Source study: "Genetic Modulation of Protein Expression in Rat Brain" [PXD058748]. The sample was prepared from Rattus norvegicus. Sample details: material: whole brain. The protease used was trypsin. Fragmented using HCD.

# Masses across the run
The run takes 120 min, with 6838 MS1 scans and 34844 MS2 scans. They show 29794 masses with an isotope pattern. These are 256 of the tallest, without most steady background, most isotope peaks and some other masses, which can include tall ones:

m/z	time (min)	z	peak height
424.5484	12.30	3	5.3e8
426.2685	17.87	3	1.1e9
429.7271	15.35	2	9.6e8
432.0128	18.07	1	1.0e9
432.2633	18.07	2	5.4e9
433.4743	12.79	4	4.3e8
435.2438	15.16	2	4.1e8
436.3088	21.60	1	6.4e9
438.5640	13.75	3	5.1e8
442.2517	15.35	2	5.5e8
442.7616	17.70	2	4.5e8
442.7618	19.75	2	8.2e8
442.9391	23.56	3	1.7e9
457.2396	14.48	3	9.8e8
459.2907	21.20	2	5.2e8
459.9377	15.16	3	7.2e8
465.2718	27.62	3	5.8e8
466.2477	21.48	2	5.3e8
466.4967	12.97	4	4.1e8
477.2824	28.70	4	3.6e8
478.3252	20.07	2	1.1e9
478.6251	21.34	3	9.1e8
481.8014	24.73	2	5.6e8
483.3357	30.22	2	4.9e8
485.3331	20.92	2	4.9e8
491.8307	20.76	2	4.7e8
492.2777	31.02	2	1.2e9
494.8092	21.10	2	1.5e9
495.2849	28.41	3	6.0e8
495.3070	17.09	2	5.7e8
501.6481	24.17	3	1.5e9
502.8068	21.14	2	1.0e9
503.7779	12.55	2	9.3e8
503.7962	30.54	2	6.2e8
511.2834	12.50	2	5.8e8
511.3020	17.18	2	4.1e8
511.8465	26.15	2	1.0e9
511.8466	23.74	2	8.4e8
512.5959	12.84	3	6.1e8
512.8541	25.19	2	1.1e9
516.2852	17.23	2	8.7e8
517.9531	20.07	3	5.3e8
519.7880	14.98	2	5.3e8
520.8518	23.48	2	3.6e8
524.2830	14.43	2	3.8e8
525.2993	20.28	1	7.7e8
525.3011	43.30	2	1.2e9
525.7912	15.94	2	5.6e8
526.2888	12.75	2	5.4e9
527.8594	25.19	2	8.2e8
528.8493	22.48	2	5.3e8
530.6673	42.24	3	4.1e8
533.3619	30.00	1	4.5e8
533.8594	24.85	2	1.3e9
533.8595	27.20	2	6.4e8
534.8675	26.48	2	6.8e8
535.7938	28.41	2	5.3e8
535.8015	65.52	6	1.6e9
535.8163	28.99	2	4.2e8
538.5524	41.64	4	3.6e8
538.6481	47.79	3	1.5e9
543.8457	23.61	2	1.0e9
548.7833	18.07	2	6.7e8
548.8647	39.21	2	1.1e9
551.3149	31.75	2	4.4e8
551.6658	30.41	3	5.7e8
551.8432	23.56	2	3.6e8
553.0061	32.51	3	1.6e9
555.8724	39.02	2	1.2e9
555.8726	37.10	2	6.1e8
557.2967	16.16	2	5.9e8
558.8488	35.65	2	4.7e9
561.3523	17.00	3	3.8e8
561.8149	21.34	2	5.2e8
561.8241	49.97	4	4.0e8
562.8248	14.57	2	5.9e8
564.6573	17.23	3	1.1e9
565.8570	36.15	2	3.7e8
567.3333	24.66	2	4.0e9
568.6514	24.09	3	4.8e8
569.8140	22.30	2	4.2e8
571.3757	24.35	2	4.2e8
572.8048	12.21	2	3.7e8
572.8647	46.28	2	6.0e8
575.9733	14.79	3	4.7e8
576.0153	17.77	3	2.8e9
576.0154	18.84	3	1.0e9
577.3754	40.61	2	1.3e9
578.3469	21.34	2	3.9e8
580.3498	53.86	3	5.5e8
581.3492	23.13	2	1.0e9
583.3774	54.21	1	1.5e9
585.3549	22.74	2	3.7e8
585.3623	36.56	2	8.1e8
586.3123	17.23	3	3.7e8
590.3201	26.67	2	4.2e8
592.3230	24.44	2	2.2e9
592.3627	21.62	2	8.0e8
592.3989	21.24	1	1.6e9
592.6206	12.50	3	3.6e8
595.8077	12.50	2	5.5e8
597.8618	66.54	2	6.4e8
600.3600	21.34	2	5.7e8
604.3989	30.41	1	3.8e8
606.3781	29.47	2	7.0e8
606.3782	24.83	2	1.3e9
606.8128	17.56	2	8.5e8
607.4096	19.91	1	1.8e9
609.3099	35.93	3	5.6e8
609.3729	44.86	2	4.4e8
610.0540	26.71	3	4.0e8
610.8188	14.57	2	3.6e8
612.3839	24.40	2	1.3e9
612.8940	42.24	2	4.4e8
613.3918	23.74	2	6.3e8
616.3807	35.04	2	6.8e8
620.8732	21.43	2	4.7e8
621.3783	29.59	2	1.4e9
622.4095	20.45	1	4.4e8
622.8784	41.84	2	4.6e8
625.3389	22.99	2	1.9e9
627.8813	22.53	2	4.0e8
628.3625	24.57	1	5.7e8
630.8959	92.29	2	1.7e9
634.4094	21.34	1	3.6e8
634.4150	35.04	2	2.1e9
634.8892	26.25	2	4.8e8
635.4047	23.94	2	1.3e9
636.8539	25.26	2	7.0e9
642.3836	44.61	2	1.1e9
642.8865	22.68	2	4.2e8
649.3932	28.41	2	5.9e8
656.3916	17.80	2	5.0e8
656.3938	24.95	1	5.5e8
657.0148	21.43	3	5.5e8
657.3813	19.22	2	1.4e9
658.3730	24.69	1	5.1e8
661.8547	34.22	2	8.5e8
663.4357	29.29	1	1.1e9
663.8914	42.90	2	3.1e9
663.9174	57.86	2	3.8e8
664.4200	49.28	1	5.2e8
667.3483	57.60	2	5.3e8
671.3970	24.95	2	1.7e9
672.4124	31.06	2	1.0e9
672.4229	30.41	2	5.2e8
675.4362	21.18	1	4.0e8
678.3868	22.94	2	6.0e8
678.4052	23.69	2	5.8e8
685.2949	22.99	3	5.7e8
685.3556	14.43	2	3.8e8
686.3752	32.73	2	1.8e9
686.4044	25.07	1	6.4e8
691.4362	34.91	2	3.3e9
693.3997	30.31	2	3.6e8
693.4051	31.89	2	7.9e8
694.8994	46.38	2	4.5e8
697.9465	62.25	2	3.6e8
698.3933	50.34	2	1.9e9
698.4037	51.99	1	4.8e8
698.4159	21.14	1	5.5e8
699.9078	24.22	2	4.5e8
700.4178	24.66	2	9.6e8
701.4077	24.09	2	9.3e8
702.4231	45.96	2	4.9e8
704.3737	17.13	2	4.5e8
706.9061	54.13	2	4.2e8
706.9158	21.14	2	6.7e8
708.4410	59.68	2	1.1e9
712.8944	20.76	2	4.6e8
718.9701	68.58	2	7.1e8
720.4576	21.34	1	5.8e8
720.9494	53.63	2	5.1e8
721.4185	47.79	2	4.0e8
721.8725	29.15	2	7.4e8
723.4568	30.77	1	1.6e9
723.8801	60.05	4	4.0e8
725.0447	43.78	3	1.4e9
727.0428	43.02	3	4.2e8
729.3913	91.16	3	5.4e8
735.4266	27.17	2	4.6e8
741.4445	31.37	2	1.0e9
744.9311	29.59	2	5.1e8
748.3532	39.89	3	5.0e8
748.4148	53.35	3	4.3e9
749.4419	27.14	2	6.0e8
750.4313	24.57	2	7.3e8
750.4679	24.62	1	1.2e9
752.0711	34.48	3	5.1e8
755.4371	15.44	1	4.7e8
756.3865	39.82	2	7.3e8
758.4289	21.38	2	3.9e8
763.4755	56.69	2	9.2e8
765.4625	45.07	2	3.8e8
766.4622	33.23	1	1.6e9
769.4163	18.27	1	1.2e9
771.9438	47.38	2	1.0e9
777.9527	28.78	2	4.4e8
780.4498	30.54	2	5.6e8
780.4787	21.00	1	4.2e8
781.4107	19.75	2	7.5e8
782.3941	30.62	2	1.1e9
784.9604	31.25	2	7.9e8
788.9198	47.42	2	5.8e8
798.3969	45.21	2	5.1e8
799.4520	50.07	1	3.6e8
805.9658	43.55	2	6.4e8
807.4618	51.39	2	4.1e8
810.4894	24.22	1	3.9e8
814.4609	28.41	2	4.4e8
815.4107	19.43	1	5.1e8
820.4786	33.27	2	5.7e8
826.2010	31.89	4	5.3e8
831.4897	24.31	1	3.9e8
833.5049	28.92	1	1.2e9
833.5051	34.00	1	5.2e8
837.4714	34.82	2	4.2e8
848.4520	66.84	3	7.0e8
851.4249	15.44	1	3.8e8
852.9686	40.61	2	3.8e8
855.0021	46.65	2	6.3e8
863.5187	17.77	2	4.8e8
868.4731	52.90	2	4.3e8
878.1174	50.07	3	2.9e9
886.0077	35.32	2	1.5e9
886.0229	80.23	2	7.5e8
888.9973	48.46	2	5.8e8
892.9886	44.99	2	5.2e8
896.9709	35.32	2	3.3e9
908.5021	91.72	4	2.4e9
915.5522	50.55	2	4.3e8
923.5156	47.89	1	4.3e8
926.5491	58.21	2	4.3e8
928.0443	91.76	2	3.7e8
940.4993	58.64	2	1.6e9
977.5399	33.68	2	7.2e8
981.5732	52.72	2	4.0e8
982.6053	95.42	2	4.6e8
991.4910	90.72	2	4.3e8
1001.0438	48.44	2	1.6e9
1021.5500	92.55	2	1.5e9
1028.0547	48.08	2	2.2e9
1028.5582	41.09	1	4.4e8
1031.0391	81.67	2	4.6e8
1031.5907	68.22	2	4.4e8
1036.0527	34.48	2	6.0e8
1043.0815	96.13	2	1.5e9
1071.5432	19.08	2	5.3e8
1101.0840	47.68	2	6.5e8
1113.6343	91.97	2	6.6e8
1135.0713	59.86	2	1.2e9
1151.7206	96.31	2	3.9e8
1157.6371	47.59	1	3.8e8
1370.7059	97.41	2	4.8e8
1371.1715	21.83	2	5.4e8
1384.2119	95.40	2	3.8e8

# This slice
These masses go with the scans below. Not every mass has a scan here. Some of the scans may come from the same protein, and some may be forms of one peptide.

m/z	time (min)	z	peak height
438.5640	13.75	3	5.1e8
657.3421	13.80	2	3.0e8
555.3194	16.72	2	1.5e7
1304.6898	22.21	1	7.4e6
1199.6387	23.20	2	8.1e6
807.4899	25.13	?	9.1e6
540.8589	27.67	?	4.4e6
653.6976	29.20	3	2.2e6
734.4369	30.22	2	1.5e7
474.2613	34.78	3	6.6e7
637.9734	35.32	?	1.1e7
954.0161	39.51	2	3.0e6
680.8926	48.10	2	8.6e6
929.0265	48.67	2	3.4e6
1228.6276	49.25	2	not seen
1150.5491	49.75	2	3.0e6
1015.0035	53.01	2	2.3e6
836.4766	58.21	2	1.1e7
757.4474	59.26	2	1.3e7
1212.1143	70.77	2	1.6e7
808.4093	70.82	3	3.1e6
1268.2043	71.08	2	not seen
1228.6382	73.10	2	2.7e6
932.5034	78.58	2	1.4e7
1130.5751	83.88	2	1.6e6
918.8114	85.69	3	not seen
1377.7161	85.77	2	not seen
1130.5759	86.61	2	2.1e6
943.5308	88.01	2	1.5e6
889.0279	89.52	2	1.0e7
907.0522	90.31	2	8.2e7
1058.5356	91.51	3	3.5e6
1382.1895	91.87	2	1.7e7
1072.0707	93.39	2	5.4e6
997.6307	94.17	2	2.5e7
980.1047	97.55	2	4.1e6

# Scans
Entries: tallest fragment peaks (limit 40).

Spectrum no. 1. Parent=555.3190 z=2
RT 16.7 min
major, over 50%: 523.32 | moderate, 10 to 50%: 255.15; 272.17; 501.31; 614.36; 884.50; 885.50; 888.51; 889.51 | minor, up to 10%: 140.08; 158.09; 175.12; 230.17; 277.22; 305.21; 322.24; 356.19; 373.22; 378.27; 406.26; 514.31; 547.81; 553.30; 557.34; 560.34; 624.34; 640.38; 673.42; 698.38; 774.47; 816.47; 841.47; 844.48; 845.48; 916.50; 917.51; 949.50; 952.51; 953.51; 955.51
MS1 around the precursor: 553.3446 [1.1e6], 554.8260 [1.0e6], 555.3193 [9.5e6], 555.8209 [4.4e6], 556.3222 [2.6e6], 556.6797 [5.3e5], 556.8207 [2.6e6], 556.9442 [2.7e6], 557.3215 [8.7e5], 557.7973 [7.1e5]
Assignments: [(175.12, "y1"), (272.17, "y2"), (373.22, "y3"), (557.34, "y5"), (406.26, "b1"), (553.30, "b2"), (624.34, "b3"), (158.09, "y1-NH3"), (255.15, "y2-NH3"), (356.19, "y3-NH3"), (640.38, "y6-CH4SO"), (560.34, "b3-CH4SO"), (673.42, "b4-CH4SO"), (774.47, "b5-CH4SO"), (917.51, "b6-H2O"), (378.27, "a1"), (523.32, "precursor-CH4SO^2"), (305.21, "intact tag")]
What it could be:
- [TMTpro]-TM[Oxidation]AITPR: 99%
Protein: Cytoplasmic dynein 1 heavy chain 1 (Dync1h1, P38650)

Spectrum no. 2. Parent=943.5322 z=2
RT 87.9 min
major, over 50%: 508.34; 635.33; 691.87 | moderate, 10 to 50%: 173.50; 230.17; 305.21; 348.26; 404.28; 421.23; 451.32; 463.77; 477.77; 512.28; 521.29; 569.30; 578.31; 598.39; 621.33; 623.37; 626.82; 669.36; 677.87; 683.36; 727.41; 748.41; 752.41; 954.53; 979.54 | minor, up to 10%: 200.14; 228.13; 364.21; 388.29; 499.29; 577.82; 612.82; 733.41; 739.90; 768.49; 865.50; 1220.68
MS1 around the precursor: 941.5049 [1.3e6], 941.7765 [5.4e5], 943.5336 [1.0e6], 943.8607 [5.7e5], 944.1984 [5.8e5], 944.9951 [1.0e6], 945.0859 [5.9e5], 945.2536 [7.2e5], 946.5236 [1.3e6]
Assignments: [(451.32, "y1"), (598.39, "y2"), (768.49, "y4"), (404.28, "b1"), (733.41, "b4"), (305.21, "intact tag")]
What it could be:
- [TMTpro]-VAEEWAQGIFK[TMTpro]: 90%
Protein: Argininosuccinate lyase (Asl, P20673)

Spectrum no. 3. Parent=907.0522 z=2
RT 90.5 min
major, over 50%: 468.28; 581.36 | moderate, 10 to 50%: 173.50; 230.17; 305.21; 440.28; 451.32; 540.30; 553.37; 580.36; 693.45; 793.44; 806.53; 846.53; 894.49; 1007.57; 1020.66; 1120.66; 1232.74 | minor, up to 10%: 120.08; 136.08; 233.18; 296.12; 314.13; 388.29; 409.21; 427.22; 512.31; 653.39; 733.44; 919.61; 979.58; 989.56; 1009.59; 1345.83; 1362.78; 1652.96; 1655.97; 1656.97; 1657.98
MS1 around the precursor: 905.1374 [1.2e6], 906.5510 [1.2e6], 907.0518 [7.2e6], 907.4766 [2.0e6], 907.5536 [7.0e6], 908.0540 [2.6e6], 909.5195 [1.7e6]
Assignments: [(451.32, "y1"), (580.36, "y2"), (693.45, "y3"), (806.53, "y4"), (919.61, "y5"), (1020.66, "y6"), (1232.74, "y8"), (1345.83, "y9"), (468.28, "b1"), (581.36, "b2"), (793.44, "b4"), (894.49, "b5"), (1007.57, "b6"), (1120.66, "b7"), (1362.78, "b9"), (989.56, "b6-H2O"), (440.28, "a1"), (553.37, "a2"), (979.58, "a6"), (296.12, "int PDT-H2O"), (314.13, "int PDT"), (427.22, "int LPDT"), (540.30, "int PDTLL"), (653.39, "int PDTLLL"), (136.08, "imm Y"), (305.21, "intact tag")]
What it could be:
- [TMTpro]-YLPDTLLLEK[TMTpro]: 99%
Protein: Catechol O-methyltransferase (Comt, P22734)

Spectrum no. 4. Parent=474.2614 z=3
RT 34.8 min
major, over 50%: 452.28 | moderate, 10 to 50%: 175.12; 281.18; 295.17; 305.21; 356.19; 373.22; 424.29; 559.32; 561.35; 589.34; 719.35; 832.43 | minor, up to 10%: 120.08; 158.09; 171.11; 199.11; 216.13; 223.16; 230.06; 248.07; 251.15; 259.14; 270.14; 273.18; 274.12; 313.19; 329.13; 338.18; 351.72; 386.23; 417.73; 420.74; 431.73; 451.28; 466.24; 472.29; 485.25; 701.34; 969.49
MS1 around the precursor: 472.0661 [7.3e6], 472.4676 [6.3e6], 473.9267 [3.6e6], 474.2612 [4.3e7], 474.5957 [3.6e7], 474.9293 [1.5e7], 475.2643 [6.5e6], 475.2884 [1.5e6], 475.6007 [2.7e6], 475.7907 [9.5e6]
Assignments: [(175.12, "y1"), (373.22, "y3"), (472.29, "y4"), (559.32, "y5"), (719.35, "y6"), (832.43, "y7"), (969.49, "y8"), (485.25, "y8^2"), (452.28, "b1"), (589.34, "b2"), (295.17, "b2^2"), (351.72, "b3^2"), (431.73, "b4^2"), (158.09, "y1-NH3"), (259.14, "y2-NH3"), (356.19, "y3-NH3"), (701.34, "y6-H2O"), (466.24, "b5-H2O^2"), (424.29, "a1"), (561.35, "a2"), (171.11, "int PT-CO"), (199.11, "int PT"), (223.16, "int HL-CO"), (230.06, "int C[Carbamidomethyl]S-H2O"), (248.07, "int C[Carbamidomethyl]S"), (251.15, "int HL"), (274.12, "int LC[Carbamidomethyl]"), (120.08, "imm F"), (305.21, "intact tag")]
What it could be:
- [TMTpro]-FHLC[Carbamidomethyl]SVPTR: 99%
Protein: AP-2 complex subunit alpha-2 (Ap2a2, P18484)

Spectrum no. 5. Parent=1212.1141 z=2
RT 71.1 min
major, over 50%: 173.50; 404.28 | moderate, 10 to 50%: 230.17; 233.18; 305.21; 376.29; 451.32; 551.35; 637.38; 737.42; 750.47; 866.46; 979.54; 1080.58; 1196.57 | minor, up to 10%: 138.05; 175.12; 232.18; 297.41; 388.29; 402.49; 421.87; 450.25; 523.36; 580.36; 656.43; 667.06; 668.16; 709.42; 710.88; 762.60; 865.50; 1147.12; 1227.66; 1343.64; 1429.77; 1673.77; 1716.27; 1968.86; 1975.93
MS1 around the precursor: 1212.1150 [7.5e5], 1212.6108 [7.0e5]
Assignments: [(451.32, "y1"), (580.36, "y2"), (637.38, "y3"), (750.47, "y4"), (865.50, "y5"), (979.54, "y6"), (1080.58, "y7"), (1227.66, "y8"), (404.28, "b1"), (551.35, "b2"), (737.42, "b4"), (866.46, "b5"), (1196.57, "b8"), (1343.64, "b9"), (1673.77, "b12"), (376.29, "a1"), (523.36, "a2"), (709.42, "a4"), (305.21, "intact tag")]
What it could be:
- [TMTpro]-VFGEESNEFTNDLGEK[TMTpro]: 99%
Protein: inositol-1,4-bisphosphate 1-phosphatase (Inpp1, A0ABK0LV86)

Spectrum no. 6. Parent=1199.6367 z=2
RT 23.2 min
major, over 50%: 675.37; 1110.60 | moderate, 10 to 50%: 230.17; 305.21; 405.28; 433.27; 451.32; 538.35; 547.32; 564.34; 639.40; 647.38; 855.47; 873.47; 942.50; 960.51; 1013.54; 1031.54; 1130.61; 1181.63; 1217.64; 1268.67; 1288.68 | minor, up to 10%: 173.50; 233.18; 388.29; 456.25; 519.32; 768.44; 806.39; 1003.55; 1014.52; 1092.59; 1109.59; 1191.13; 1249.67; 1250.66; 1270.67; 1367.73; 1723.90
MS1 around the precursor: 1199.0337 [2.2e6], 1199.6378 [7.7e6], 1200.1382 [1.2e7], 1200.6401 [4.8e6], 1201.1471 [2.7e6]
Assignments: [(451.32, "y1"), (538.35, "y2"), (639.40, "y3"), (768.44, "y4"), (855.47, "y5"), (942.50, "y6"), (1013.54, "y7"), (1110.60, "y8"), (1181.63, "y9"), (1268.67, "y10"), (1367.73, "y11"), (1723.90, "y15"), (433.27, "b1"), (547.32, "b2"), (675.37, "b3"), (873.47, "b5"), (960.51, "b6"), (1031.54, "b7"), (1130.61, "b8"), (1217.64, "b9"), (1288.68, "b10"), (1092.59, "y8-H2O"), (1250.66, "y10-H2O"), (1014.52, "b7-NH3"), (1270.67, "b10-H2O"), (405.28, "a1"), (519.32, "a2"), (647.38, "a3"), (1003.55, "a7"), (1191.13, "precursor-NH3^2"), (456.25, "int PTSAV"), (305.21, "intact tag")]
What it could be:
- [TMTpro]-QNQPTSAVSAPASSETSK[TMTpro]: 99%
Protein: E3 SUMO-protein ligase RanBP2 (Ranbp2, A0A8I5YC36)

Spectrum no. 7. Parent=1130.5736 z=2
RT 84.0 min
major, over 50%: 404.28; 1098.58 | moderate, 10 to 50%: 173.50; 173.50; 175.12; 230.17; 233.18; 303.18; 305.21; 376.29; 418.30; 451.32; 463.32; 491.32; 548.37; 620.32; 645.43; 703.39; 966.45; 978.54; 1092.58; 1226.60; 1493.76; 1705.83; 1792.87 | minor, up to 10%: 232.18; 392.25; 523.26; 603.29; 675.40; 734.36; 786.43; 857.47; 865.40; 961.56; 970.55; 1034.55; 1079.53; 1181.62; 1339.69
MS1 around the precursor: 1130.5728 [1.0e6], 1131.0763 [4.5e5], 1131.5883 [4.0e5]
Assignments: [(175.12, "y1"), (303.18, "y3"), (523.26, "y5"), (620.32, "y6"), (734.36, "y7"), (865.40, "y8"), (966.45, "y9"), (1079.53, "y10"), (1226.60, "y11"), (1339.69, "y12"), (404.28, "b1"), (491.32, "b2"), (703.39, "b4"), (1034.55, "b7"), (1181.62, "b8"), (603.29, "y6-NH3"), (1493.76, "y14-CH4SO"), (1705.83, "y16-CH4SO"), (1792.87, "y17-CH4SO"), (786.43, "b5-CH4SO"), (857.47, "b6-CH4SO"), (970.55, "b7-CH4SO"), (376.29, "a1"), (463.32, "a2"), (675.40, "a4"), (1098.58, "precursor-CH4SO^2"), (305.21, "intact tag")]
What it could be:
- [TMTpro]-VSPDM[Oxidation]AIFITMNPGYAGR: 99%
Protein: Cytoplasmic dynein 1 heavy chain 1 (Dync1h1, P38650)

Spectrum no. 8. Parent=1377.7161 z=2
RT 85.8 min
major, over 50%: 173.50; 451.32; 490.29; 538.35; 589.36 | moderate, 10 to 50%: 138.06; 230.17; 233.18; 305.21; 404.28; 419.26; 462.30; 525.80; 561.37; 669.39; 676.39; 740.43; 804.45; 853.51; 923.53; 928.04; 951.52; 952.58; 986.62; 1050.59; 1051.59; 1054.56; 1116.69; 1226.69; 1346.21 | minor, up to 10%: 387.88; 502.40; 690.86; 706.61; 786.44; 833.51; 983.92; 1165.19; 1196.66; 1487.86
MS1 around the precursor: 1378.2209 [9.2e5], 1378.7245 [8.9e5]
Assignments: [(451.32, "y1"), (538.35, "y2"), (669.39, "y3"), (740.43, "y4"), (853.51, "y5"), (952.58, "y6"), (419.26, "b1"), (490.29, "b2"), (589.36, "b3"), (676.39, "b4"), (804.45, "b5"), (951.52, "b6"), (1050.59, "b7"), (786.44, "b5-H2O"), (462.30, "a2"), (561.37, "a3"), (923.53, "a6"), (305.21, "intact tag")]
What it could be:
- [TMTpro]-NAVSQFVSSM[Oxidation]SASADVLAMSK[TMTpro]: 99%
Protein: Cytochrome b-c1 complex subunit Rieske, mitochondrial (Uqcrfs1, P20788)

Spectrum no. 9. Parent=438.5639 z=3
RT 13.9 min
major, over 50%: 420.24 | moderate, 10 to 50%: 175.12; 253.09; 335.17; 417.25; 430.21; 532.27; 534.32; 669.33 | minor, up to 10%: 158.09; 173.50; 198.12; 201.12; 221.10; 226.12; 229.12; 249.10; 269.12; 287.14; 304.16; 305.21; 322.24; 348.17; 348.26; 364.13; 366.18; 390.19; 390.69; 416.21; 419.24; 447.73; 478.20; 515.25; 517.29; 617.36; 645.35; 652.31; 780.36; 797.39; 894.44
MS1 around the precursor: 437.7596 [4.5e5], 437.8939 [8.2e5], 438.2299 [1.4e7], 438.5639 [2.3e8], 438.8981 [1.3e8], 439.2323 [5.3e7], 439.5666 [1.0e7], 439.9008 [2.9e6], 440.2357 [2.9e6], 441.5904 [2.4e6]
Assignments: [(175.12, "y1"), (304.16, "y2"), (417.25, "y3"), (532.27, "y4"), (669.33, "y5"), (335.17, "y5^2"), (797.39, "y6"), (894.44, "y7"), (447.73, "y7^2"), (420.24, "b1"), (517.29, "b2"), (645.35, "b3"), (158.09, "y1-NH3"), (287.14, "y2-NH3"), (515.25, "y4-NH3"), (652.31, "y5-NH3"), (780.36, "y6-NH3"), (390.19, "y6-H2O^2"), (390.69, "y6-NH3^2"), (617.36, "a3"), (198.12, "int PQ-CO"), (201.12, "int DL-CO"), (226.12, "int PQ"), (229.12, "int DL"), (253.09, "int HD"), (366.18, "int HDL"), (478.20, "int PQHD"), (305.21, "intact tag")]
What it could be:
- [TMTpro]-DPQHDLER: 99%
Protein: Cytochrome b-c1 complex subunit Rieske, mitochondrial (Uqcrfs1, P20788)

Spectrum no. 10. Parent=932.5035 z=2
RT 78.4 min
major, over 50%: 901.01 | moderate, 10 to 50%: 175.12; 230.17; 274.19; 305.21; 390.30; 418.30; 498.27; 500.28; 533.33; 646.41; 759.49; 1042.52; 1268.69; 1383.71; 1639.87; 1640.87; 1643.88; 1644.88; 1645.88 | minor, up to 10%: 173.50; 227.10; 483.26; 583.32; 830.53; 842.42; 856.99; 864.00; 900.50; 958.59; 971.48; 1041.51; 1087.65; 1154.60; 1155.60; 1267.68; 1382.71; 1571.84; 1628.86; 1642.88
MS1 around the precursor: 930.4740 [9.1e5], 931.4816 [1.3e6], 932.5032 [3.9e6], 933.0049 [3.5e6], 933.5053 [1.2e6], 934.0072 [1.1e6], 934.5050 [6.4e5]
Assignments: [(175.12, "y1"), (274.19, "y2"), (500.28, "y4"), (418.30, "b1"), (533.33, "b2"), (646.41, "b3"), (759.49, "b4"), (830.53, "b5"), (958.59, "b6"), (483.26, "y4-NH3"), (842.42, "y7-CH4SO"), (1041.51, "y9-CH4SO"), (1154.60, "y10-CH4SO"), (1267.68, "y11-CH4SO"), (1382.71, "y12-CH4SO"), (390.30, "a1"), (900.50, "precursor-CH4SO^2"), (305.21, "intact tag")]
What it could be:
- [TMTpro]-LDLIAQQM[Oxidation]MPEVR: 55%
- [TMTpro]-LDLIAQQMM[Oxidation]PEVR: 45%
Too few site-determining ions to place the modification firmly.
Protein: V-type proton ATPase subunit E 1 (Atp6v1e1, Q6PCU2)

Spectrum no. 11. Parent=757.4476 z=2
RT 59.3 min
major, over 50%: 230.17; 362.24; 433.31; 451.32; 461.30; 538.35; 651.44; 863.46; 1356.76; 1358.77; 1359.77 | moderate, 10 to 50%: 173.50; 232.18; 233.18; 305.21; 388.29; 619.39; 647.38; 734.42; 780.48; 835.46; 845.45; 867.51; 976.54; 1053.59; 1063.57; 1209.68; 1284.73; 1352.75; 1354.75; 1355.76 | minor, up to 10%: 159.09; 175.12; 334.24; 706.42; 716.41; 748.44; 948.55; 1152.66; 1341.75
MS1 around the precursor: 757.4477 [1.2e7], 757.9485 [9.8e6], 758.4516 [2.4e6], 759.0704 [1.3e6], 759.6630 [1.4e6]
Assignments: [(451.32, "y1"), (538.35, "y2"), (651.44, "y3"), (780.48, "y4"), (867.51, "y5"), (1053.59, "y6"), (1152.66, "y7"), (362.24, "b1"), (461.30, "b2"), (647.38, "b3"), (734.42, "b4"), (863.46, "b5"), (976.54, "b6"), (1063.57, "b7"), (716.41, "b4-H2O"), (845.45, "b5-H2O"), (334.24, "a1"), (433.31, "a2"), (619.39, "a3"), (706.42, "a4"), (835.46, "a5"), (948.55, "a6"), (748.44, "precursor-H2O^2"), (159.09, "imm W"), (305.21, "intact tag")]
What it could be:
- [TMTpro]-GVWSELSK[TMTpro]: 99%
Protein: Cytoplasmic dynein 1 heavy chain 1 (Dync1h1, P38650)

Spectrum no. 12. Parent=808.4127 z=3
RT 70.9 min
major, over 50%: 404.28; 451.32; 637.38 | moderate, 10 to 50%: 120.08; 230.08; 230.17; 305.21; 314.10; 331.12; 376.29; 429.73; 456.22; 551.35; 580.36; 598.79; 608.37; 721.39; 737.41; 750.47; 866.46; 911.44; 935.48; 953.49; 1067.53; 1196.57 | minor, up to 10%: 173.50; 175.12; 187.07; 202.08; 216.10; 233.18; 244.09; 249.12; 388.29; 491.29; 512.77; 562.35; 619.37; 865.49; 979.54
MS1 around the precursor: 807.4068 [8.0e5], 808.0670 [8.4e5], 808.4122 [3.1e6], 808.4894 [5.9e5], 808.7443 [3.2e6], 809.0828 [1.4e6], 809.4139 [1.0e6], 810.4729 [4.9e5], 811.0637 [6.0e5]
Same neutral mass as scan 5, at another charge and at about the same time. Shared peaks include scan 5's b5, b8, y1, y2, y3, y4, y5 and y6.
Assignments: [(451.32, "y1"), (580.36, "y2"), (637.38, "y3"), (750.47, "y4"), (865.49, "y5"), (979.54, "y6"), (404.28, "b1"), (551.35, "b2"), (608.37, "b3"), (737.41, "b4"), (866.46, "b5"), (953.49, "b6"), (1067.53, "b7"), (1196.57, "b8"), (562.35, "y2-H2O"), (619.37, "y3-H2O"), (935.48, "b6-H2O"), (376.29, "a1"), (187.07, "int GE"), (202.08, "int SN"), (216.10, "int TN"), (230.08, "int ND"), (244.09, "int NE"), (249.12, "int FT"), (331.12, "int ESN"), (120.08, "imm F"), (305.21, "intact tag")]
What it could be:
- [TMTpro]-VFGEESNEFTNDLGEK[TMTpro]: 99%
Protein: inositol-1,4-bisphosphate 1-phosphatase (Inpp1, A0ABK0LV86)

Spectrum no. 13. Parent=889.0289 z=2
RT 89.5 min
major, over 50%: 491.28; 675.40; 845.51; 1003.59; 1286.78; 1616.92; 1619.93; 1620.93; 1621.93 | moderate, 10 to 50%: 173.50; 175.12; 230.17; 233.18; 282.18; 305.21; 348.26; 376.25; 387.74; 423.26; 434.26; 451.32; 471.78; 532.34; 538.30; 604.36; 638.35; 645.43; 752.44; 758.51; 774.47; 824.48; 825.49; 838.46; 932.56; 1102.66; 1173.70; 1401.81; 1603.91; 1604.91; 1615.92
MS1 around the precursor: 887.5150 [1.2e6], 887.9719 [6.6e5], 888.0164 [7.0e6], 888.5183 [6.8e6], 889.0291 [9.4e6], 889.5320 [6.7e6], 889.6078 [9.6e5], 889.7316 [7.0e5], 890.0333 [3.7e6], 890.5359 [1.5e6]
Assignments: [(175.12, "y1"), (538.30, "y4"), (932.56, "y8"), (1003.59, "y9"), (1102.66, "y10"), (1173.70, "y11"), (1286.78, "y12"), (1401.81, "y13"), (376.25, "b1"), (491.28, "b2"), (604.36, "b3"), (675.40, "b4"), (774.47, "b5"), (845.51, "b6"), (348.26, "a1"), (282.18, "int APL"), (305.21, "intact tag")]
What it could be:
- [TMTpro]-ADLAVAPLAITYVR: 99%
Protein: Glutamate receptor ionotropic, kainate 2 (Grik2, P42260)

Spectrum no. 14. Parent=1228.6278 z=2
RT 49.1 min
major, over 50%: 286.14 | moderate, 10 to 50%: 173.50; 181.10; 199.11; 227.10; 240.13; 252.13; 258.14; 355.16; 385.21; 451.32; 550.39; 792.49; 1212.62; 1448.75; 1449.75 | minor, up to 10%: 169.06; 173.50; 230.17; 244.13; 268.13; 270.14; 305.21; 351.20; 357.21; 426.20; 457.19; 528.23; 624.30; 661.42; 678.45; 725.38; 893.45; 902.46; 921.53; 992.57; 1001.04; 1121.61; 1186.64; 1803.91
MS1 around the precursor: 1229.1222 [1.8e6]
Assignments: [(451.32, "y1"), (550.39, "y2"), (678.45, "y3"), (792.49, "y4"), (921.53, "y5"), (992.57, "y6"), (1121.61, "y7"), (1448.75, "y10"), (286.14, "b3"), (385.21, "b4"), (661.42, "y3-NH3"), (893.45, "y13-NH3^2"), (169.06, "b2-H2O"), (268.13, "b3-H2O"), (258.14, "a3"), (357.21, "a4"), (181.10, "int PT-H2O"), (199.11, "int PT"), (227.10, "int PE"), (252.13, "int PTA-H2O"), (270.14, "int PTA"), (355.16, "int PEQ"), (426.20, "int APEQ"), (457.19, "int PTEE"), (528.23, "int PTEEA"), (624.30, "int PTAPEQ"), (305.21, "intact tag"), (1449.75, "y10 isotope")]
What it could be:
- [Acetyl]-SGVVPTAPEQPTEEAENQVK[TMTpro]: 99%
Protein: Phospholipid scramblase (Plscr4, A0ABK0M2G4)

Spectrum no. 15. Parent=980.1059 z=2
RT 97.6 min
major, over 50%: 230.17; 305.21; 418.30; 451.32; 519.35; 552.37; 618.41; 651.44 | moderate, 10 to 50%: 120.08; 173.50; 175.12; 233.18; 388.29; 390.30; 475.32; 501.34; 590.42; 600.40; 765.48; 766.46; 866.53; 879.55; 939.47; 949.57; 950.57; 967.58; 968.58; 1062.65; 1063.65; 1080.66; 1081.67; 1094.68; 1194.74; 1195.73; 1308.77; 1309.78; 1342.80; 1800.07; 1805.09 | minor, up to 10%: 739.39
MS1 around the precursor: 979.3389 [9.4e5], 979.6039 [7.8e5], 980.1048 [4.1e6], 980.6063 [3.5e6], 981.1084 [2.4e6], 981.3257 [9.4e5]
Assignments: [(451.32, "y1"), (552.37, "y2"), (651.44, "y3"), (766.46, "y4"), (879.55, "y5"), (418.30, "b1"), (519.35, "b2"), (618.41, "b3"), (765.48, "b4"), (866.53, "b5"), (967.58, "b6"), (1080.66, "b7"), (1308.77, "b9"), (501.34, "b2-H2O"), (600.40, "b3-H2O"), (949.57, "b6-H2O"), (1062.65, "b7-H2O"), (390.30, "a1"), (590.42, "a3"), (120.08, "imm F"), (305.21, "intact tag"), (950.57, "b6-H2O isotope"), (968.58, "b6 isotope")]
What it could be:
- [TMTpro]-LTVFTTLIDVTK[TMTpro]: 99%
Protein: Acid ceramidase (Asah1, Q6P7S1)

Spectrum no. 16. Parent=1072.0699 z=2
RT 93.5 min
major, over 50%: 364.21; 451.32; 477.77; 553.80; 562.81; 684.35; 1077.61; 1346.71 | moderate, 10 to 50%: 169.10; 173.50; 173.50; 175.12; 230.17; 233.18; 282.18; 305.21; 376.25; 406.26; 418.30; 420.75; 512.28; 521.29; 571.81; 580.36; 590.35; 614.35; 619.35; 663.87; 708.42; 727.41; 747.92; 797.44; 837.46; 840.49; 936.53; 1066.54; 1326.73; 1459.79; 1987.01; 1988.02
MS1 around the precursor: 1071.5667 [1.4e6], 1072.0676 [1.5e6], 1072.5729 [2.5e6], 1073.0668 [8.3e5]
Assignments: [(175.12, "y1"), (1077.61, "y9"), (1346.71, "y12"), (1459.79, "y13"), (406.26, "b1"), (684.35, "b3"), (797.44, "b4"), (1066.54, "b7"), (305.21, "intact tag")]
What it could be:
- [TMTpro]-TYDLPGDFLTQALTQR: 90%
Protein: E3 UFM1-protein ligase 1 (Ufl1, B2GV24)

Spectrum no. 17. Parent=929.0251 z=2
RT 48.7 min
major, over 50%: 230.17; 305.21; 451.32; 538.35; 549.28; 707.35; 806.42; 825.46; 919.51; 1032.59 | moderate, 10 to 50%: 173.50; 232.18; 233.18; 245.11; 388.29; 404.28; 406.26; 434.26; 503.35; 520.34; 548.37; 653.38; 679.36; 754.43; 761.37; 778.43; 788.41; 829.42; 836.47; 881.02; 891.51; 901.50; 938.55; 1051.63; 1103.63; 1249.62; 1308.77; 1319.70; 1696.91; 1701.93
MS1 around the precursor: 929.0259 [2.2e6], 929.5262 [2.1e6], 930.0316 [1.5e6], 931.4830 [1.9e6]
Assignments: [(451.32, "y1"), (538.35, "y2"), (653.38, "y3"), (754.43, "y4"), (825.46, "y5"), (938.55, "y6"), (1051.63, "y7"), (1308.77, "y10"), (434.26, "b1"), (549.28, "b2"), (707.35, "b4"), (806.42, "b5"), (919.51, "b6"), (1032.59, "b7"), (1103.63, "b8"), (1319.70, "b10"), (520.34, "y2-H2O"), (788.41, "b5-H2O"), (901.50, "b6-H2O"), (406.26, "a1"), (679.36, "a4"), (778.43, "a5"), (891.51, "a6"), (305.21, "intact tag")]
What it could be:
- [TMTpro]-EDGTVLLATDSK[TMTpro]: 99%
Protein: Nuclear receptor subfamily 2 group C member 2 (Nr2c2, P55094)

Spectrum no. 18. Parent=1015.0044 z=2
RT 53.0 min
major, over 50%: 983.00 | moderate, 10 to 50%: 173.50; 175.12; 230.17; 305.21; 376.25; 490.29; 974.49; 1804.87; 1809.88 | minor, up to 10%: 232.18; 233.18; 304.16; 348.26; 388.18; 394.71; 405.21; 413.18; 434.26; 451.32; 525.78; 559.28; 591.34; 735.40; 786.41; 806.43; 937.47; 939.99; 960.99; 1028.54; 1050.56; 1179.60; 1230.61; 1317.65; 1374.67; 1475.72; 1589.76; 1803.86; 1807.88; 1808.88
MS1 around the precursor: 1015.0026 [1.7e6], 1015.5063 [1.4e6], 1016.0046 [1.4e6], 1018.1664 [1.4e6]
Assignments: [(175.12, "y1"), (304.16, "y2"), (405.21, "y3"), (376.25, "b1"), (490.29, "b2"), (591.34, "b3"), (735.40, "b5"), (806.43, "b6"), (937.47, "b7"), (1050.56, "b8"), (1179.60, "b9"), (388.18, "y3-NH3"), (559.28, "y5-CH4SO"), (786.41, "y7-CH4SO"), (1028.54, "y9-CH4SO"), (1230.61, "y11-CH4SO"), (1317.65, "y12-CH4SO"), (1374.67, "y13-CH4SO"), (1475.72, "y14-CH4SO"), (1589.76, "y15-CH4SO"), (348.26, "a1"), (983.00, "precursor-CH4SO^2"), (305.21, "intact tag")]
What it could be:
- [TMTpro]-ANTGSAMLEQVAM[Oxidation]TER: 99%
Protein: Synapsin-3 (Syn3, O70441)

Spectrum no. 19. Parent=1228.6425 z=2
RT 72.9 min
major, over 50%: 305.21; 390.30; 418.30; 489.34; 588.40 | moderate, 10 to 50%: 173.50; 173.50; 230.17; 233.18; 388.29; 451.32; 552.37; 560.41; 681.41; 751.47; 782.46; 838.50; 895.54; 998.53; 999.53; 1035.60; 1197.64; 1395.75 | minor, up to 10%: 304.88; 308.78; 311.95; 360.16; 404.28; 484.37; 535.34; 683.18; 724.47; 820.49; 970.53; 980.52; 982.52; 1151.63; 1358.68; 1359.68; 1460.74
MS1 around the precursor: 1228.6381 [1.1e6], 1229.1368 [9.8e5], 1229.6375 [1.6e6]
Assignments: [(451.32, "y1"), (552.37, "y2"), (681.41, "y3"), (782.46, "y4"), (895.54, "y5"), (418.30, "b1"), (489.34, "b2"), (588.40, "b3"), (751.47, "b4"), (838.50, "b5"), (998.53, "b6"), (535.34, "y2-NH3"), (1035.60, "y7-CH4SO"), (820.49, "b5-H2O"), (980.52, "b6-H2O"), (390.30, "a1"), (560.41, "a3"), (970.53, "a6"), (360.16, "int PFD"), (305.21, "intact tag")]
What it could be:
- [TMTpro]-IAVYSC[Carbamidomethyl]PFDGM[Oxidation]ITETK[TMTpro]: 99%
Protein: T-complex protein 1 subunit theta (Cct8, D4ACB8)

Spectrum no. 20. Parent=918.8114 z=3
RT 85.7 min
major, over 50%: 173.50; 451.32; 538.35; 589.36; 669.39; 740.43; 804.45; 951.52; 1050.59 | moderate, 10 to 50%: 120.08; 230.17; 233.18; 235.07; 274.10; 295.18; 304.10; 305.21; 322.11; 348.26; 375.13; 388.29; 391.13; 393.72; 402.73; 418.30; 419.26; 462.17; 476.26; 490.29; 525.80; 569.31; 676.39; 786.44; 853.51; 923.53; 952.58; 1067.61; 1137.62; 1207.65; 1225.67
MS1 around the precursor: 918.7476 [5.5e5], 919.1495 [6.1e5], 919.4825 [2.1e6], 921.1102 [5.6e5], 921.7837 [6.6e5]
The same neutral mass as scan 8, at another charge and at about the same time. Recurring here: that scan's b6, b7, y1, y2, y3, y4, y5 and y6.
Assignments: [(451.32, "y1"), (538.35, "y2"), (669.39, "y3"), (740.43, "y4"), (853.51, "y5"), (952.58, "y6"), (1067.61, "y7"), (1225.67, "y9"), (419.26, "b1"), (490.29, "b2"), (589.36, "b3"), (676.39, "b4"), (804.45, "b5"), (951.52, "b6"), (1050.59, "b7"), (1137.62, "b8"), (525.80, "y7-NH3^2"), (786.44, "b5-H2O"), (923.53, "a6"), (235.07, "int SM[Oxidation]"), (274.10, "int SAD"), (304.10, "int SSM[Oxidation]-H2O"), (322.11, "int SSM[Oxidation]"), (120.08, "imm F"), (305.21, "intact tag")]
What it could be:
- [TMTpro]-NAVSQFVSSM[Oxidation]SASADVLAMSK[TMTpro]: 99%
Protein: Cytochrome b-c1 complex subunit Rieske, mitochondrial (Uqcrfs1, P20788)

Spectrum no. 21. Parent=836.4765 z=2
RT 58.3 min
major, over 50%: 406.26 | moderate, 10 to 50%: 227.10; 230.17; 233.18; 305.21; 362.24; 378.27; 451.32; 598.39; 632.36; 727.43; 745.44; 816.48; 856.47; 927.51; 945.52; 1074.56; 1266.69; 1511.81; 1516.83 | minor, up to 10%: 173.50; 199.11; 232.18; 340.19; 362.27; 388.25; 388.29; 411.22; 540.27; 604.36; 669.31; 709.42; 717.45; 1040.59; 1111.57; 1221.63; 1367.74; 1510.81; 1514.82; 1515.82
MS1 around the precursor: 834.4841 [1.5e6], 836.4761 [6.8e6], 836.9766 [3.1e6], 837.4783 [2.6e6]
Assignments: [(451.32, "y1"), (598.39, "y2"), (727.43, "y3"), (856.47, "y4"), (927.51, "y5"), (1040.59, "y6"), (1266.69, "y8"), (406.26, "b1"), (632.36, "b3"), (745.44, "b4"), (816.48, "b5"), (945.52, "b6"), (1074.56, "b7"), (1221.63, "b8"), (709.42, "y3-H2O"), (378.27, "a1"), (604.36, "a3"), (717.45, "a4"), (199.11, "int PE-CO"), (227.10, "int PE"), (340.19, "int PEL"), (411.22, "int PELA"), (540.27, "int PELAE"), (669.31, "int PELAEE"), (305.21, "intact tag")]
What it could be:
- [TMTpro]-TPELAEEFK[TMTpro]: 99%
Protein: E3 SUMO-protein ligase RanBP2 (Ranbp2, A0A8I5YC36)

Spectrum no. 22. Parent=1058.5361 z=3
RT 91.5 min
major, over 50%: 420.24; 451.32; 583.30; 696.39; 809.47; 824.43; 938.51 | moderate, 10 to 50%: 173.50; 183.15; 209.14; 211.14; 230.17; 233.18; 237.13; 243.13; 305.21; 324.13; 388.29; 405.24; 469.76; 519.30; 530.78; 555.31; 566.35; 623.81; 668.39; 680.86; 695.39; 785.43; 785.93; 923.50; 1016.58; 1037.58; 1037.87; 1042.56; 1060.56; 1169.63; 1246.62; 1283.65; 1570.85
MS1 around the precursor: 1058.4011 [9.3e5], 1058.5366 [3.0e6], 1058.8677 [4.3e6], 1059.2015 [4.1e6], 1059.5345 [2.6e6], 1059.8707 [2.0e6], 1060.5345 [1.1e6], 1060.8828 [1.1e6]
Assignments: [(451.32, "y1"), (566.35, "y2"), (695.39, "y3"), (824.43, "y4"), (923.50, "y5"), (1060.56, "y6"), (530.78, "y6^2"), (1246.62, "y8"), (623.81, "y8^2"), (785.43, "y11^2"), (420.24, "b1"), (583.30, "b2"), (696.39, "b3"), (809.47, "b4"), (938.51, "b5"), (1037.58, "b6"), (1283.65, "b8"), (555.31, "a2"), (668.39, "a3"), (183.15, "int PL-CO"), (209.14, "int HV-CO"), (211.14, "int PL"), (237.13, "int HV"), (243.13, "int IE"), (324.13, "int GEH"), (305.21, "intact tag"), (785.93, "y11^2 isotope")]
What it could be:
- [TMTpro]-DYIIEVMDSSM[Oxidation]PLIGEHVEEDK[TMTpro]: 98%
Protein: Synapsin-3 (Syn3, O70441)

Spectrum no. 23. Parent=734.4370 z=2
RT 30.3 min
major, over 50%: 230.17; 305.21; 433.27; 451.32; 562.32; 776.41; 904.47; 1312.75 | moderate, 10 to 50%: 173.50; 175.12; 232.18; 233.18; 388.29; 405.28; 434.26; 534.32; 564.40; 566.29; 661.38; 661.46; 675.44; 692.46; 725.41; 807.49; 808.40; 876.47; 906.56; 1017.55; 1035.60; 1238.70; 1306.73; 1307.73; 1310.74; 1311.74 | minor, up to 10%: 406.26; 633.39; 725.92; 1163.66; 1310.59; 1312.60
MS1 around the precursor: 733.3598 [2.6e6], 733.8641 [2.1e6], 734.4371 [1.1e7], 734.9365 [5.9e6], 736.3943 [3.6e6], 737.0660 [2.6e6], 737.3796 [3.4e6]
Assignments: [(451.32, "y1"), (564.40, "y2"), (692.46, "y3"), (807.49, "y4"), (906.56, "y5"), (1035.60, "y6"), (433.27, "b1"), (562.32, "b2"), (661.38, "b3"), (776.41, "b4"), (904.47, "b5"), (1017.55, "b6"), (675.44, "y3-NH3"), (405.28, "a1"), (534.32, "a2"), (633.39, "a3"), (876.47, "a5"), (725.92, "precursor-NH3^2"), (305.21, "intact tag")]
What it could be:
- [TMTpro]-QEVDQLK[TMTpro]: 99%
Protein: PTPRF interacting protein alpha 4 (Ppfia4, A0A8I5ZQL8)

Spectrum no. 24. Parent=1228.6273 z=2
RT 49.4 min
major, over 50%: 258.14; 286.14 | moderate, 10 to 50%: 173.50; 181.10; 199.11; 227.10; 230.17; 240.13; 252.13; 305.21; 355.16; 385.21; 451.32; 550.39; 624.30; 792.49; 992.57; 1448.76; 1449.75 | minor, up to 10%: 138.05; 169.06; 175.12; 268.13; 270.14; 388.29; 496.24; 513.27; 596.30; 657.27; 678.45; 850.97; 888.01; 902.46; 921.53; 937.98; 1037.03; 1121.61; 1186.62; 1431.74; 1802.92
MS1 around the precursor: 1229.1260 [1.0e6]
Same precursor as scan 14 and at about the same time. Shared peaks include that scan's y1, y2, y3, y4, y5, y6, y7 and y10.
Assignments: [(451.32, "y1"), (550.39, "y2"), (678.45, "y3"), (792.49, "y4"), (921.53, "y5"), (992.57, "y6"), (1121.61, "y7"), (1448.76, "y10"), (1802.92, "y13"), (286.14, "b3"), (385.21, "b4"), (169.06, "b2-H2O"), (268.13, "b3-H2O"), (258.14, "a3"), (181.10, "int PT-H2O"), (199.11, "int PT"), (227.10, "int PE"), (252.13, "int PTA-H2O"), (270.14, "int PTA"), (355.16, "int PEQ"), (496.24, "int PTAPE"), (624.30, "int PTAPEQ"), (657.27, "int PTEEAE"), (305.21, "intact tag"), (1449.75, "y10 isotope")]
What it could be:
- [Acetyl]-SGVVPTAPEQPTEEAENQVK[TMTpro]: 99%
Protein: Phospholipid scramblase (Plscr4, A0ABK0M2G4)

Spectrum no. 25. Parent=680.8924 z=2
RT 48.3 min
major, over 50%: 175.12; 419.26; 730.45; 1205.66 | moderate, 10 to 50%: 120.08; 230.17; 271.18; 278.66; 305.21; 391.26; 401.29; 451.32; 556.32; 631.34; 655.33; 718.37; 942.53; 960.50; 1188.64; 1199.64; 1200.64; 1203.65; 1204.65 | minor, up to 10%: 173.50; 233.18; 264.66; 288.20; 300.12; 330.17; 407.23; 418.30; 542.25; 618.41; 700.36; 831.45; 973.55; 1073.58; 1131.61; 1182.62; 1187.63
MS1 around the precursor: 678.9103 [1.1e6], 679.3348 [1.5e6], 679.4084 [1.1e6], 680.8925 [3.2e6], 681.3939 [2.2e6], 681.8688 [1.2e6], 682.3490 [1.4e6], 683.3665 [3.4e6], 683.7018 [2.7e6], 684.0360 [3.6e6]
Assignments: [(175.12, "y1"), (288.20, "y2"), (401.29, "y3"), (730.45, "y6"), (942.53, "y8"), (419.26, "b1"), (631.34, "b3"), (718.37, "b4"), (831.45, "b5"), (960.50, "b6"), (1073.58, "b7"), (271.18, "y2-NH3"), (700.36, "b4-H2O"), (391.26, "a1"), (300.12, "int PDS"), (330.17, "int SLE"), (542.25, "int PDSLE"), (655.33, "int PDSLEL"), (305.21, "intact tag")]
What it could be:
- [TMTpro]-NPDSLELIR: 99%
Protein: Argininosuccinate lyase (Asl, P20673)

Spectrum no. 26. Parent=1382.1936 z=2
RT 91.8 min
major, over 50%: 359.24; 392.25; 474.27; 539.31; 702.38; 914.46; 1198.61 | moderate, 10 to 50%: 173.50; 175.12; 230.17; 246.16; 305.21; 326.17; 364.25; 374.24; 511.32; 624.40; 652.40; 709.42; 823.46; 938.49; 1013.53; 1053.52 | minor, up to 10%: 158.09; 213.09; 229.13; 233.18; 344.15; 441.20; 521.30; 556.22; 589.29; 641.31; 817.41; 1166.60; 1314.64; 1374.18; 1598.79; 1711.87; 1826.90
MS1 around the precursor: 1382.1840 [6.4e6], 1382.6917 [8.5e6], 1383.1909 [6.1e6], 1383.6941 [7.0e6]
Assignments: [(175.12, "y1"), (246.16, "y2"), (359.24, "y3"), (474.27, "y4"), (589.29, "y5"), (702.38, "y6"), (817.41, "y7"), (914.46, "y8"), (1013.53, "y9"), (1198.61, "y11"), (392.25, "b1"), (539.31, "b2"), (652.40, "b3"), (709.42, "b4"), (823.46, "b5"), (938.49, "b6"), (1053.52, "b7"), (1166.60, "b8"), (158.09, "y1-NH3"), (229.13, "y2-NH3"), (521.30, "b2-H2O"), (364.25, "a1"), (511.32, "a2"), (624.40, "a3"), (213.09, "int PD"), (326.17, "int PDL"), (344.15, "int DDI"), (441.20, "int PDLD"), (556.22, "int PDLDD"), (305.21, "intact tag")]
What it could be:
- [TMTpro]-SFLGNDDIGNLDGQVPDLDDLAR: 99%
Protein: E3 SUMO-protein ligase RanBP2 (Ranbp2, A0A8I5YC36)

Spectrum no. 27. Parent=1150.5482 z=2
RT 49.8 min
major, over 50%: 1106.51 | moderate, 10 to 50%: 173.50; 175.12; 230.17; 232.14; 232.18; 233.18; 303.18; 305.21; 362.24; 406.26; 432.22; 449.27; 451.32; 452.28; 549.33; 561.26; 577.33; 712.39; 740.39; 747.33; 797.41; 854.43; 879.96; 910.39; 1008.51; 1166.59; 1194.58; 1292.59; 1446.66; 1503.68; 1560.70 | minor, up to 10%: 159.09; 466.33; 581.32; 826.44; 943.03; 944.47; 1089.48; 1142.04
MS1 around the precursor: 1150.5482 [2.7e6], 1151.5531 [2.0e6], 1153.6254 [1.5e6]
Assignments: [(175.12, "y1"), (232.14, "y2"), (303.18, "y3"), (432.22, "y4"), (561.26, "y5"), (747.33, "y7"), (910.39, "y8"), (1106.51, "y10"), (1292.59, "y11"), (1446.66, "y13"), (1503.68, "y14"), (1560.70, "y15"), (362.24, "b1"), (449.27, "b2"), (577.33, "b3"), (740.39, "b4"), (797.41, "b5"), (854.43, "b6"), (1008.51, "b8"), (1194.58, "b9"), (1089.48, "y10-NH3"), (549.33, "a3"), (712.39, "a4"), (826.44, "a6"), (1166.59, "a9"), (1142.04, "precursor-NH3^2"), (159.09, "imm W"), (305.21, "intact tag")]
What it could be:
- [TMTpro]-GSQYGGPGWPVYGEEEAGR: 99%
Protein: KIAA1549 homolog (Kiaa1549, D3Z9D0)

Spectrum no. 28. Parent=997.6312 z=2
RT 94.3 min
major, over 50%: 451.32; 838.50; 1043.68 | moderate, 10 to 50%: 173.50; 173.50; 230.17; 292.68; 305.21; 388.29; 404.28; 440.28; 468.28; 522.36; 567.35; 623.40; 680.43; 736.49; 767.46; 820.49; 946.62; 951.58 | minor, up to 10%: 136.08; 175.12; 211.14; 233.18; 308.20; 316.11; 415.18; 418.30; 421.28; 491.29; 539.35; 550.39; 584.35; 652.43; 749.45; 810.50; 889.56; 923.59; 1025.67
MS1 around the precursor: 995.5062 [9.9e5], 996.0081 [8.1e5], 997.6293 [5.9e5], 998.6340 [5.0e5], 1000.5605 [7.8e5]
Assignments: [(451.32, "y1"), (522.36, "y2"), (623.40, "y3"), (736.49, "y4"), (946.62, "y6"), (1043.68, "y7"), (468.28, "b1"), (567.35, "b2"), (680.43, "b3"), (767.46, "b4"), (838.50, "b5"), (951.58, "b6"), (1025.67, "y7-H2O"), (749.45, "b4-H2O"), (820.49, "b5-H2O"), (440.28, "a1"), (539.35, "a2"), (652.43, "a3"), (810.50, "a5"), (923.59, "a6"), (211.14, "int IP"), (308.20, "int IPP"), (421.28, "int IPPI"), (136.08, "imm Y"), (305.21, "intact tag")]
What it could be:
- [TMTpro]-YVISAIPPILTAK[TMTpro]: 99%
Protein: Amine oxidase [flavin-containing] A (Maoa, P21396)

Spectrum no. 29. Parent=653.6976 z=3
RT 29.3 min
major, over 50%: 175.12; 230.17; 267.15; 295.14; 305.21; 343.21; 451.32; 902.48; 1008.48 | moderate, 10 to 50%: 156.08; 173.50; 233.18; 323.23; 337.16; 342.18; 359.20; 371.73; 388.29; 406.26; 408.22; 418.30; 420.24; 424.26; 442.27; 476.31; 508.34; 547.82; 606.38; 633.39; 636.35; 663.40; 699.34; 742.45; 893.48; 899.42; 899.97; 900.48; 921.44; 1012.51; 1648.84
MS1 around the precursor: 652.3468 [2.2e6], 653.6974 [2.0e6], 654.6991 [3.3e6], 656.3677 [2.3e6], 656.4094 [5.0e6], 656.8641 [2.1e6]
Assignments: [(175.12, "y1"), (359.20, "y3"), (921.44, "y9"), (1008.48, "y10"), (476.31, "b3^2"), (342.18, "y3-NH3"), (305.21, "intact tag")]
What it could be:
- [TMTpro]-K[TMTpro]VDSPFSSGSPSR: 80%
- another sequence or form: 20%
Protein: Protein kinase AMP-activated non-catalytic subunit gamma 2 (Prkag2, A0A140UHX4), if the peptide is right

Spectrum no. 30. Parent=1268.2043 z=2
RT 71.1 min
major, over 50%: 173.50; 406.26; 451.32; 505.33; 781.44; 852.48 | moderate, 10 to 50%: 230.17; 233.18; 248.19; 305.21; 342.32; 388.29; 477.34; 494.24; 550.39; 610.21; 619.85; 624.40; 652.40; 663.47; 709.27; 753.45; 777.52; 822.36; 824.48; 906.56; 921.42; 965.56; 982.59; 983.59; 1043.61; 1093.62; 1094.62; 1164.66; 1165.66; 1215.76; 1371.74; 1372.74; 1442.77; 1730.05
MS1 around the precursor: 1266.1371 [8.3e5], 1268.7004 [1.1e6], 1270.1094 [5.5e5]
Assignments: [(451.32, "y1"), (550.39, "y2"), (663.47, "y3"), (777.52, "y4"), (906.56, "y5"), (1043.61, "y6"), (1371.74, "y9"), (1442.77, "y10"), (406.26, "b1"), (505.33, "b2"), (652.40, "b3"), (781.44, "b4"), (852.48, "b5"), (965.56, "b6"), (1093.62, "b7"), (1164.66, "b8"), (477.34, "a2"), (624.40, "a3"), (753.45, "a4"), (824.48, "a5"), (494.24, "int HENL"), (709.27, "int PAC[Carbamidomethyl]HEN"), (305.21, "intact tag"), (1094.62, "b7 isotope"), (1165.66, "b8 isotope"), (1372.74, "y9 isotope")]
What it could be:
- [TMTpro]-TVFEALQAPAC[Carbamidomethyl]HENLVK[TMTpro]: 90%
Protein: AP-2 complex subunit alpha-2 (Ap2a2, P18484)

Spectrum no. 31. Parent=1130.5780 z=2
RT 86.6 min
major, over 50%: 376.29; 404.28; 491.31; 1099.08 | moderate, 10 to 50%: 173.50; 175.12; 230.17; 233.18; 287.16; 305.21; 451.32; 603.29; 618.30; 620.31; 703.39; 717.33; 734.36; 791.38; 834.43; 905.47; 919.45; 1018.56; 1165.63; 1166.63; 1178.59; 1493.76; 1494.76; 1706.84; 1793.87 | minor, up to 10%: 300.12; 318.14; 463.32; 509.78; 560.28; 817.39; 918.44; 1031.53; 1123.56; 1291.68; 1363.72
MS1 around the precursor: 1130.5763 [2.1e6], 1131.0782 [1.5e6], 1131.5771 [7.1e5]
Same precursor as scan 7, but 3 min later. A modification may sit on another residue here, which would move the fragments between the two sites. The peaks in common include scan 7's b1, b2, b4, y1, y6 and y7.
Assignments: [(175.12, "y1"), (620.31, "y6"), (734.36, "y7"), (404.28, "b1"), (491.31, "b2"), (703.39, "b4"), (834.43, "b5"), (905.47, "b6"), (1018.56, "b7"), (1165.63, "b8"), (603.29, "y6-NH3"), (717.33, "y7-NH3"), (817.39, "y8-CH4SO"), (918.44, "y9-CH4SO"), (1031.53, "y10-CH4SO"), (1178.59, "y11-CH4SO"), (1291.68, "y12-CH4SO"), (1493.76, "y14-CH4SO"), (376.29, "a1"), (463.32, "a2"), (300.12, "int SPD"), (318.14, "int PGY"), (305.21, "intact tag"), (919.45, "y9-CH4SO isotope"), (1166.63, "b8 isotope")]
What it could be:
- [TMTpro]-VSPDMAIFITM[Oxidation]NPGYAGR: 99%
Protein: Cytoplasmic dynein 1 heavy chain 1 (Dync1h1, P38650)

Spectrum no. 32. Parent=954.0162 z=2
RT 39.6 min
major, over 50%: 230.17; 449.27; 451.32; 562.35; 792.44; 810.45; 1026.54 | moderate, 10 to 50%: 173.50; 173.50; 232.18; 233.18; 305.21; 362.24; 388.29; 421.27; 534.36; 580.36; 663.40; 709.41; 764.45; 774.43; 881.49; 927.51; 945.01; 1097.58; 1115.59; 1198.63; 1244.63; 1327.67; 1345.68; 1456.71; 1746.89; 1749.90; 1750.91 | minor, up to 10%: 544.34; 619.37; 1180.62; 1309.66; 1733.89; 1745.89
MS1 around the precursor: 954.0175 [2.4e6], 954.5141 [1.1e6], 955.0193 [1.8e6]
Assignments: [(451.32, "y1"), (580.36, "y2"), (709.41, "y3"), (810.45, "y4"), (881.49, "y5"), (1115.59, "y7"), (1244.63, "y8"), (1345.68, "y9"), (362.24, "b1"), (449.27, "b2"), (562.35, "b3"), (663.40, "b4"), (792.44, "b5"), (1026.54, "b7"), (1097.58, "b8"), (1198.63, "b9"), (1327.67, "b10"), (1456.71, "b11"), (544.34, "b3-H2O"), (774.43, "b5-H2O"), (1180.62, "b9-H2O"), (1309.66, "b10-H2O"), (421.27, "a2"), (534.36, "a3"), (764.45, "a5"), (945.01, "precursor-H2O^2"), (305.21, "intact tag")]
What it could be:
- [TMTpro]-GSITEYAATEEK[TMTpro]: 99%
Protein: BCL2 interacting protein 2 (Bnip2, A0A0G2K1P3)

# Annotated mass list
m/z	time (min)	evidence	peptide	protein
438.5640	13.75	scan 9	[TMTpro]-DPQHDLER	Uqcrfs1
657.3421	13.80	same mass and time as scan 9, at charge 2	[TMTpro]-DPQHDLER	Uqcrfs1
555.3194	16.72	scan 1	[TMTpro]-TM[Oxidation]AITPR	Dync1h1
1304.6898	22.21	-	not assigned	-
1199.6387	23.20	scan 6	[TMTpro]-QNQPTSAVSAPASSETSK[TMTpro]	Ranbp2
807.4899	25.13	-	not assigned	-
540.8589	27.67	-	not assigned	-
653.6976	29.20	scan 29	[TMTpro]-K[TMTpro]VDSPFSSGSPSR (uncertain)	Prkag2, if the peptide is right
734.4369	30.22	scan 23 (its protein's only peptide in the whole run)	[TMTpro]-QEVDQLK[TMTpro]	Ppfia4 (rests on one peptide)
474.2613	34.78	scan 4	[TMTpro]-FHLC[Carbamidomethyl]SVPTR	Ap2a2
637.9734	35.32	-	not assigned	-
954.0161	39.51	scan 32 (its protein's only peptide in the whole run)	[TMTpro]-GSITEYAATEEK[TMTpro]	Bnip2 (rests on one peptide)
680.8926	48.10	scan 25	[TMTpro]-NPDSLELIR	Asl
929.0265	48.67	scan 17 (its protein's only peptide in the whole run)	[TMTpro]-EDGTVLLATDSK[TMTpro]	Nr2c2 (rests on one peptide)
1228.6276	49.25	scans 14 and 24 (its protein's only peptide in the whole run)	[Acetyl]-SGVVPTAPEQPTEEAENQVK[TMTpro]	Plscr4 (rests on one peptide)
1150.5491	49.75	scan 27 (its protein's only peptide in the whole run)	[TMTpro]-GSQYGGPGWPVYGEEEAGR	KIAA1549 homolog (D3Z9D0) (rests on one peptide)
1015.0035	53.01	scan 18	[TMTpro]-ANTGSAMLEQVAM[Oxidation]TER	Syn3
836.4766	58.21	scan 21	[TMTpro]-TPELAEEFK[TMTpro]	Ranbp2
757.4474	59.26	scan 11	[TMTpro]-GVWSELSK[TMTpro]	Dync1h1
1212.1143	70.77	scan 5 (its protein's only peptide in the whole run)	[TMTpro]-VFGEESNEFTNDLGEK[TMTpro]	Inpp1 (rests on one peptide)
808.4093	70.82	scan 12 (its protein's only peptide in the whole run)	[TMTpro]-VFGEESNEFTNDLGEK[TMTpro]	Inpp1 (rests on one peptide)
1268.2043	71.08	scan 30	[TMTpro]-TVFEALQAPAC[Carbamidomethyl]HENLVK[TMTpro]	Ap2a2
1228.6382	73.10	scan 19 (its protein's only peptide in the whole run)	[TMTpro]-IAVYSC[Carbamidomethyl]PFDGM[Oxidation]ITETK[TMTpro]	Cct8 (rests on one peptide)
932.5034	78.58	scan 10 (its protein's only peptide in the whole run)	[TMTpro]-LDLIAQQM[Oxidation]MPEVR (site uncertain)	Atp6v1e1 (rests on one peptide)
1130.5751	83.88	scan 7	[TMTpro]-VSPDM[Oxidation]AIFITMNPGYAGR	Dync1h1
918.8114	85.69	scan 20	[TMTpro]-NAVSQFVSSM[Oxidation]SASADVLAMSK[TMTpro]	Uqcrfs1
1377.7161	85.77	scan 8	[TMTpro]-NAVSQFVSSM[Oxidation]SASADVLAMSK[TMTpro]	Uqcrfs1
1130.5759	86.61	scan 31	[TMTpro]-VSPDMAIFITM[Oxidation]NPGYAGR	Dync1h1
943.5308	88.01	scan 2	[TMTpro]-VAEEWAQGIFK[TMTpro]	Asl
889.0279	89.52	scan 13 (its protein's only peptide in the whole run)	[TMTpro]-ADLAVAPLAITYVR	Grik2 (rests on one peptide)
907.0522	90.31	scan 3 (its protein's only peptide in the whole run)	[TMTpro]-YLPDTLLLEK[TMTpro]	Comt (rests on one peptide)
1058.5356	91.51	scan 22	[TMTpro]-DYIIEVMDSSM[Oxidation]PLIGEHVEEDK[TMTpro]	Syn3
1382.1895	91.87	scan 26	[TMTpro]-SFLGNDDIGNLDGQVPDLDDLAR	Ranbp2
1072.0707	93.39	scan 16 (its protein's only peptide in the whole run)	[TMTpro]-TYDLPGDFLTQALTQR	Ufl1 (rests on one peptide)
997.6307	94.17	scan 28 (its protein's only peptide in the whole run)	[TMTpro]-YVISAIPPILTAK[TMTpro]	Maoa (rests on one peptide)
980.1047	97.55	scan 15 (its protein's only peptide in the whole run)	[TMTpro]-LTVFTTLIDVTK[TMTpro]	Asah1 (rests on one peptide)

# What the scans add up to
- Scans 1, 7, 11 and 31: 3 peptides of Cytoplasmic dynein 1 heavy chain 1 (Dync1h1, P38650). These scans cover residues 1329-1336, 2006-2023 and 3166-3172 of its 4644 residues.
- Scans 2 and 25: 2 peptides of Argininosuccinate lyase (Asl, P20673). These scans cover residues 70-80 and 289-297 of its 461 residues.
- Scans 4 and 30: 2 peptides of AP-2 complex subunit alpha-2 (Ap2a2, P18484). These scans cover residues 481-497 and 529-537 of its 938 residues.
- Scans 6, 21 and 26: 3 peptides of E3 SUMO-protein ligase RanBP2 (Ranbp2, A0A8I5YC36). These scans cover residues 399-421, 1625-1642 and 2003-2011 of its 3114 residues.
- Scans 8, 9 and 20: 2 peptides of Cytochrome b-c1 complex subunit Rieske, mitochondrial (Uqcrfs1, P20788). These scans cover residues 131-151 and 197-204 of its 274 residues.
- Scans 18 and 22: 2 peptides of Synapsin-3 (Syn3, O70441). These scans cover residues 315-330 and 360-381 of its 579 residues.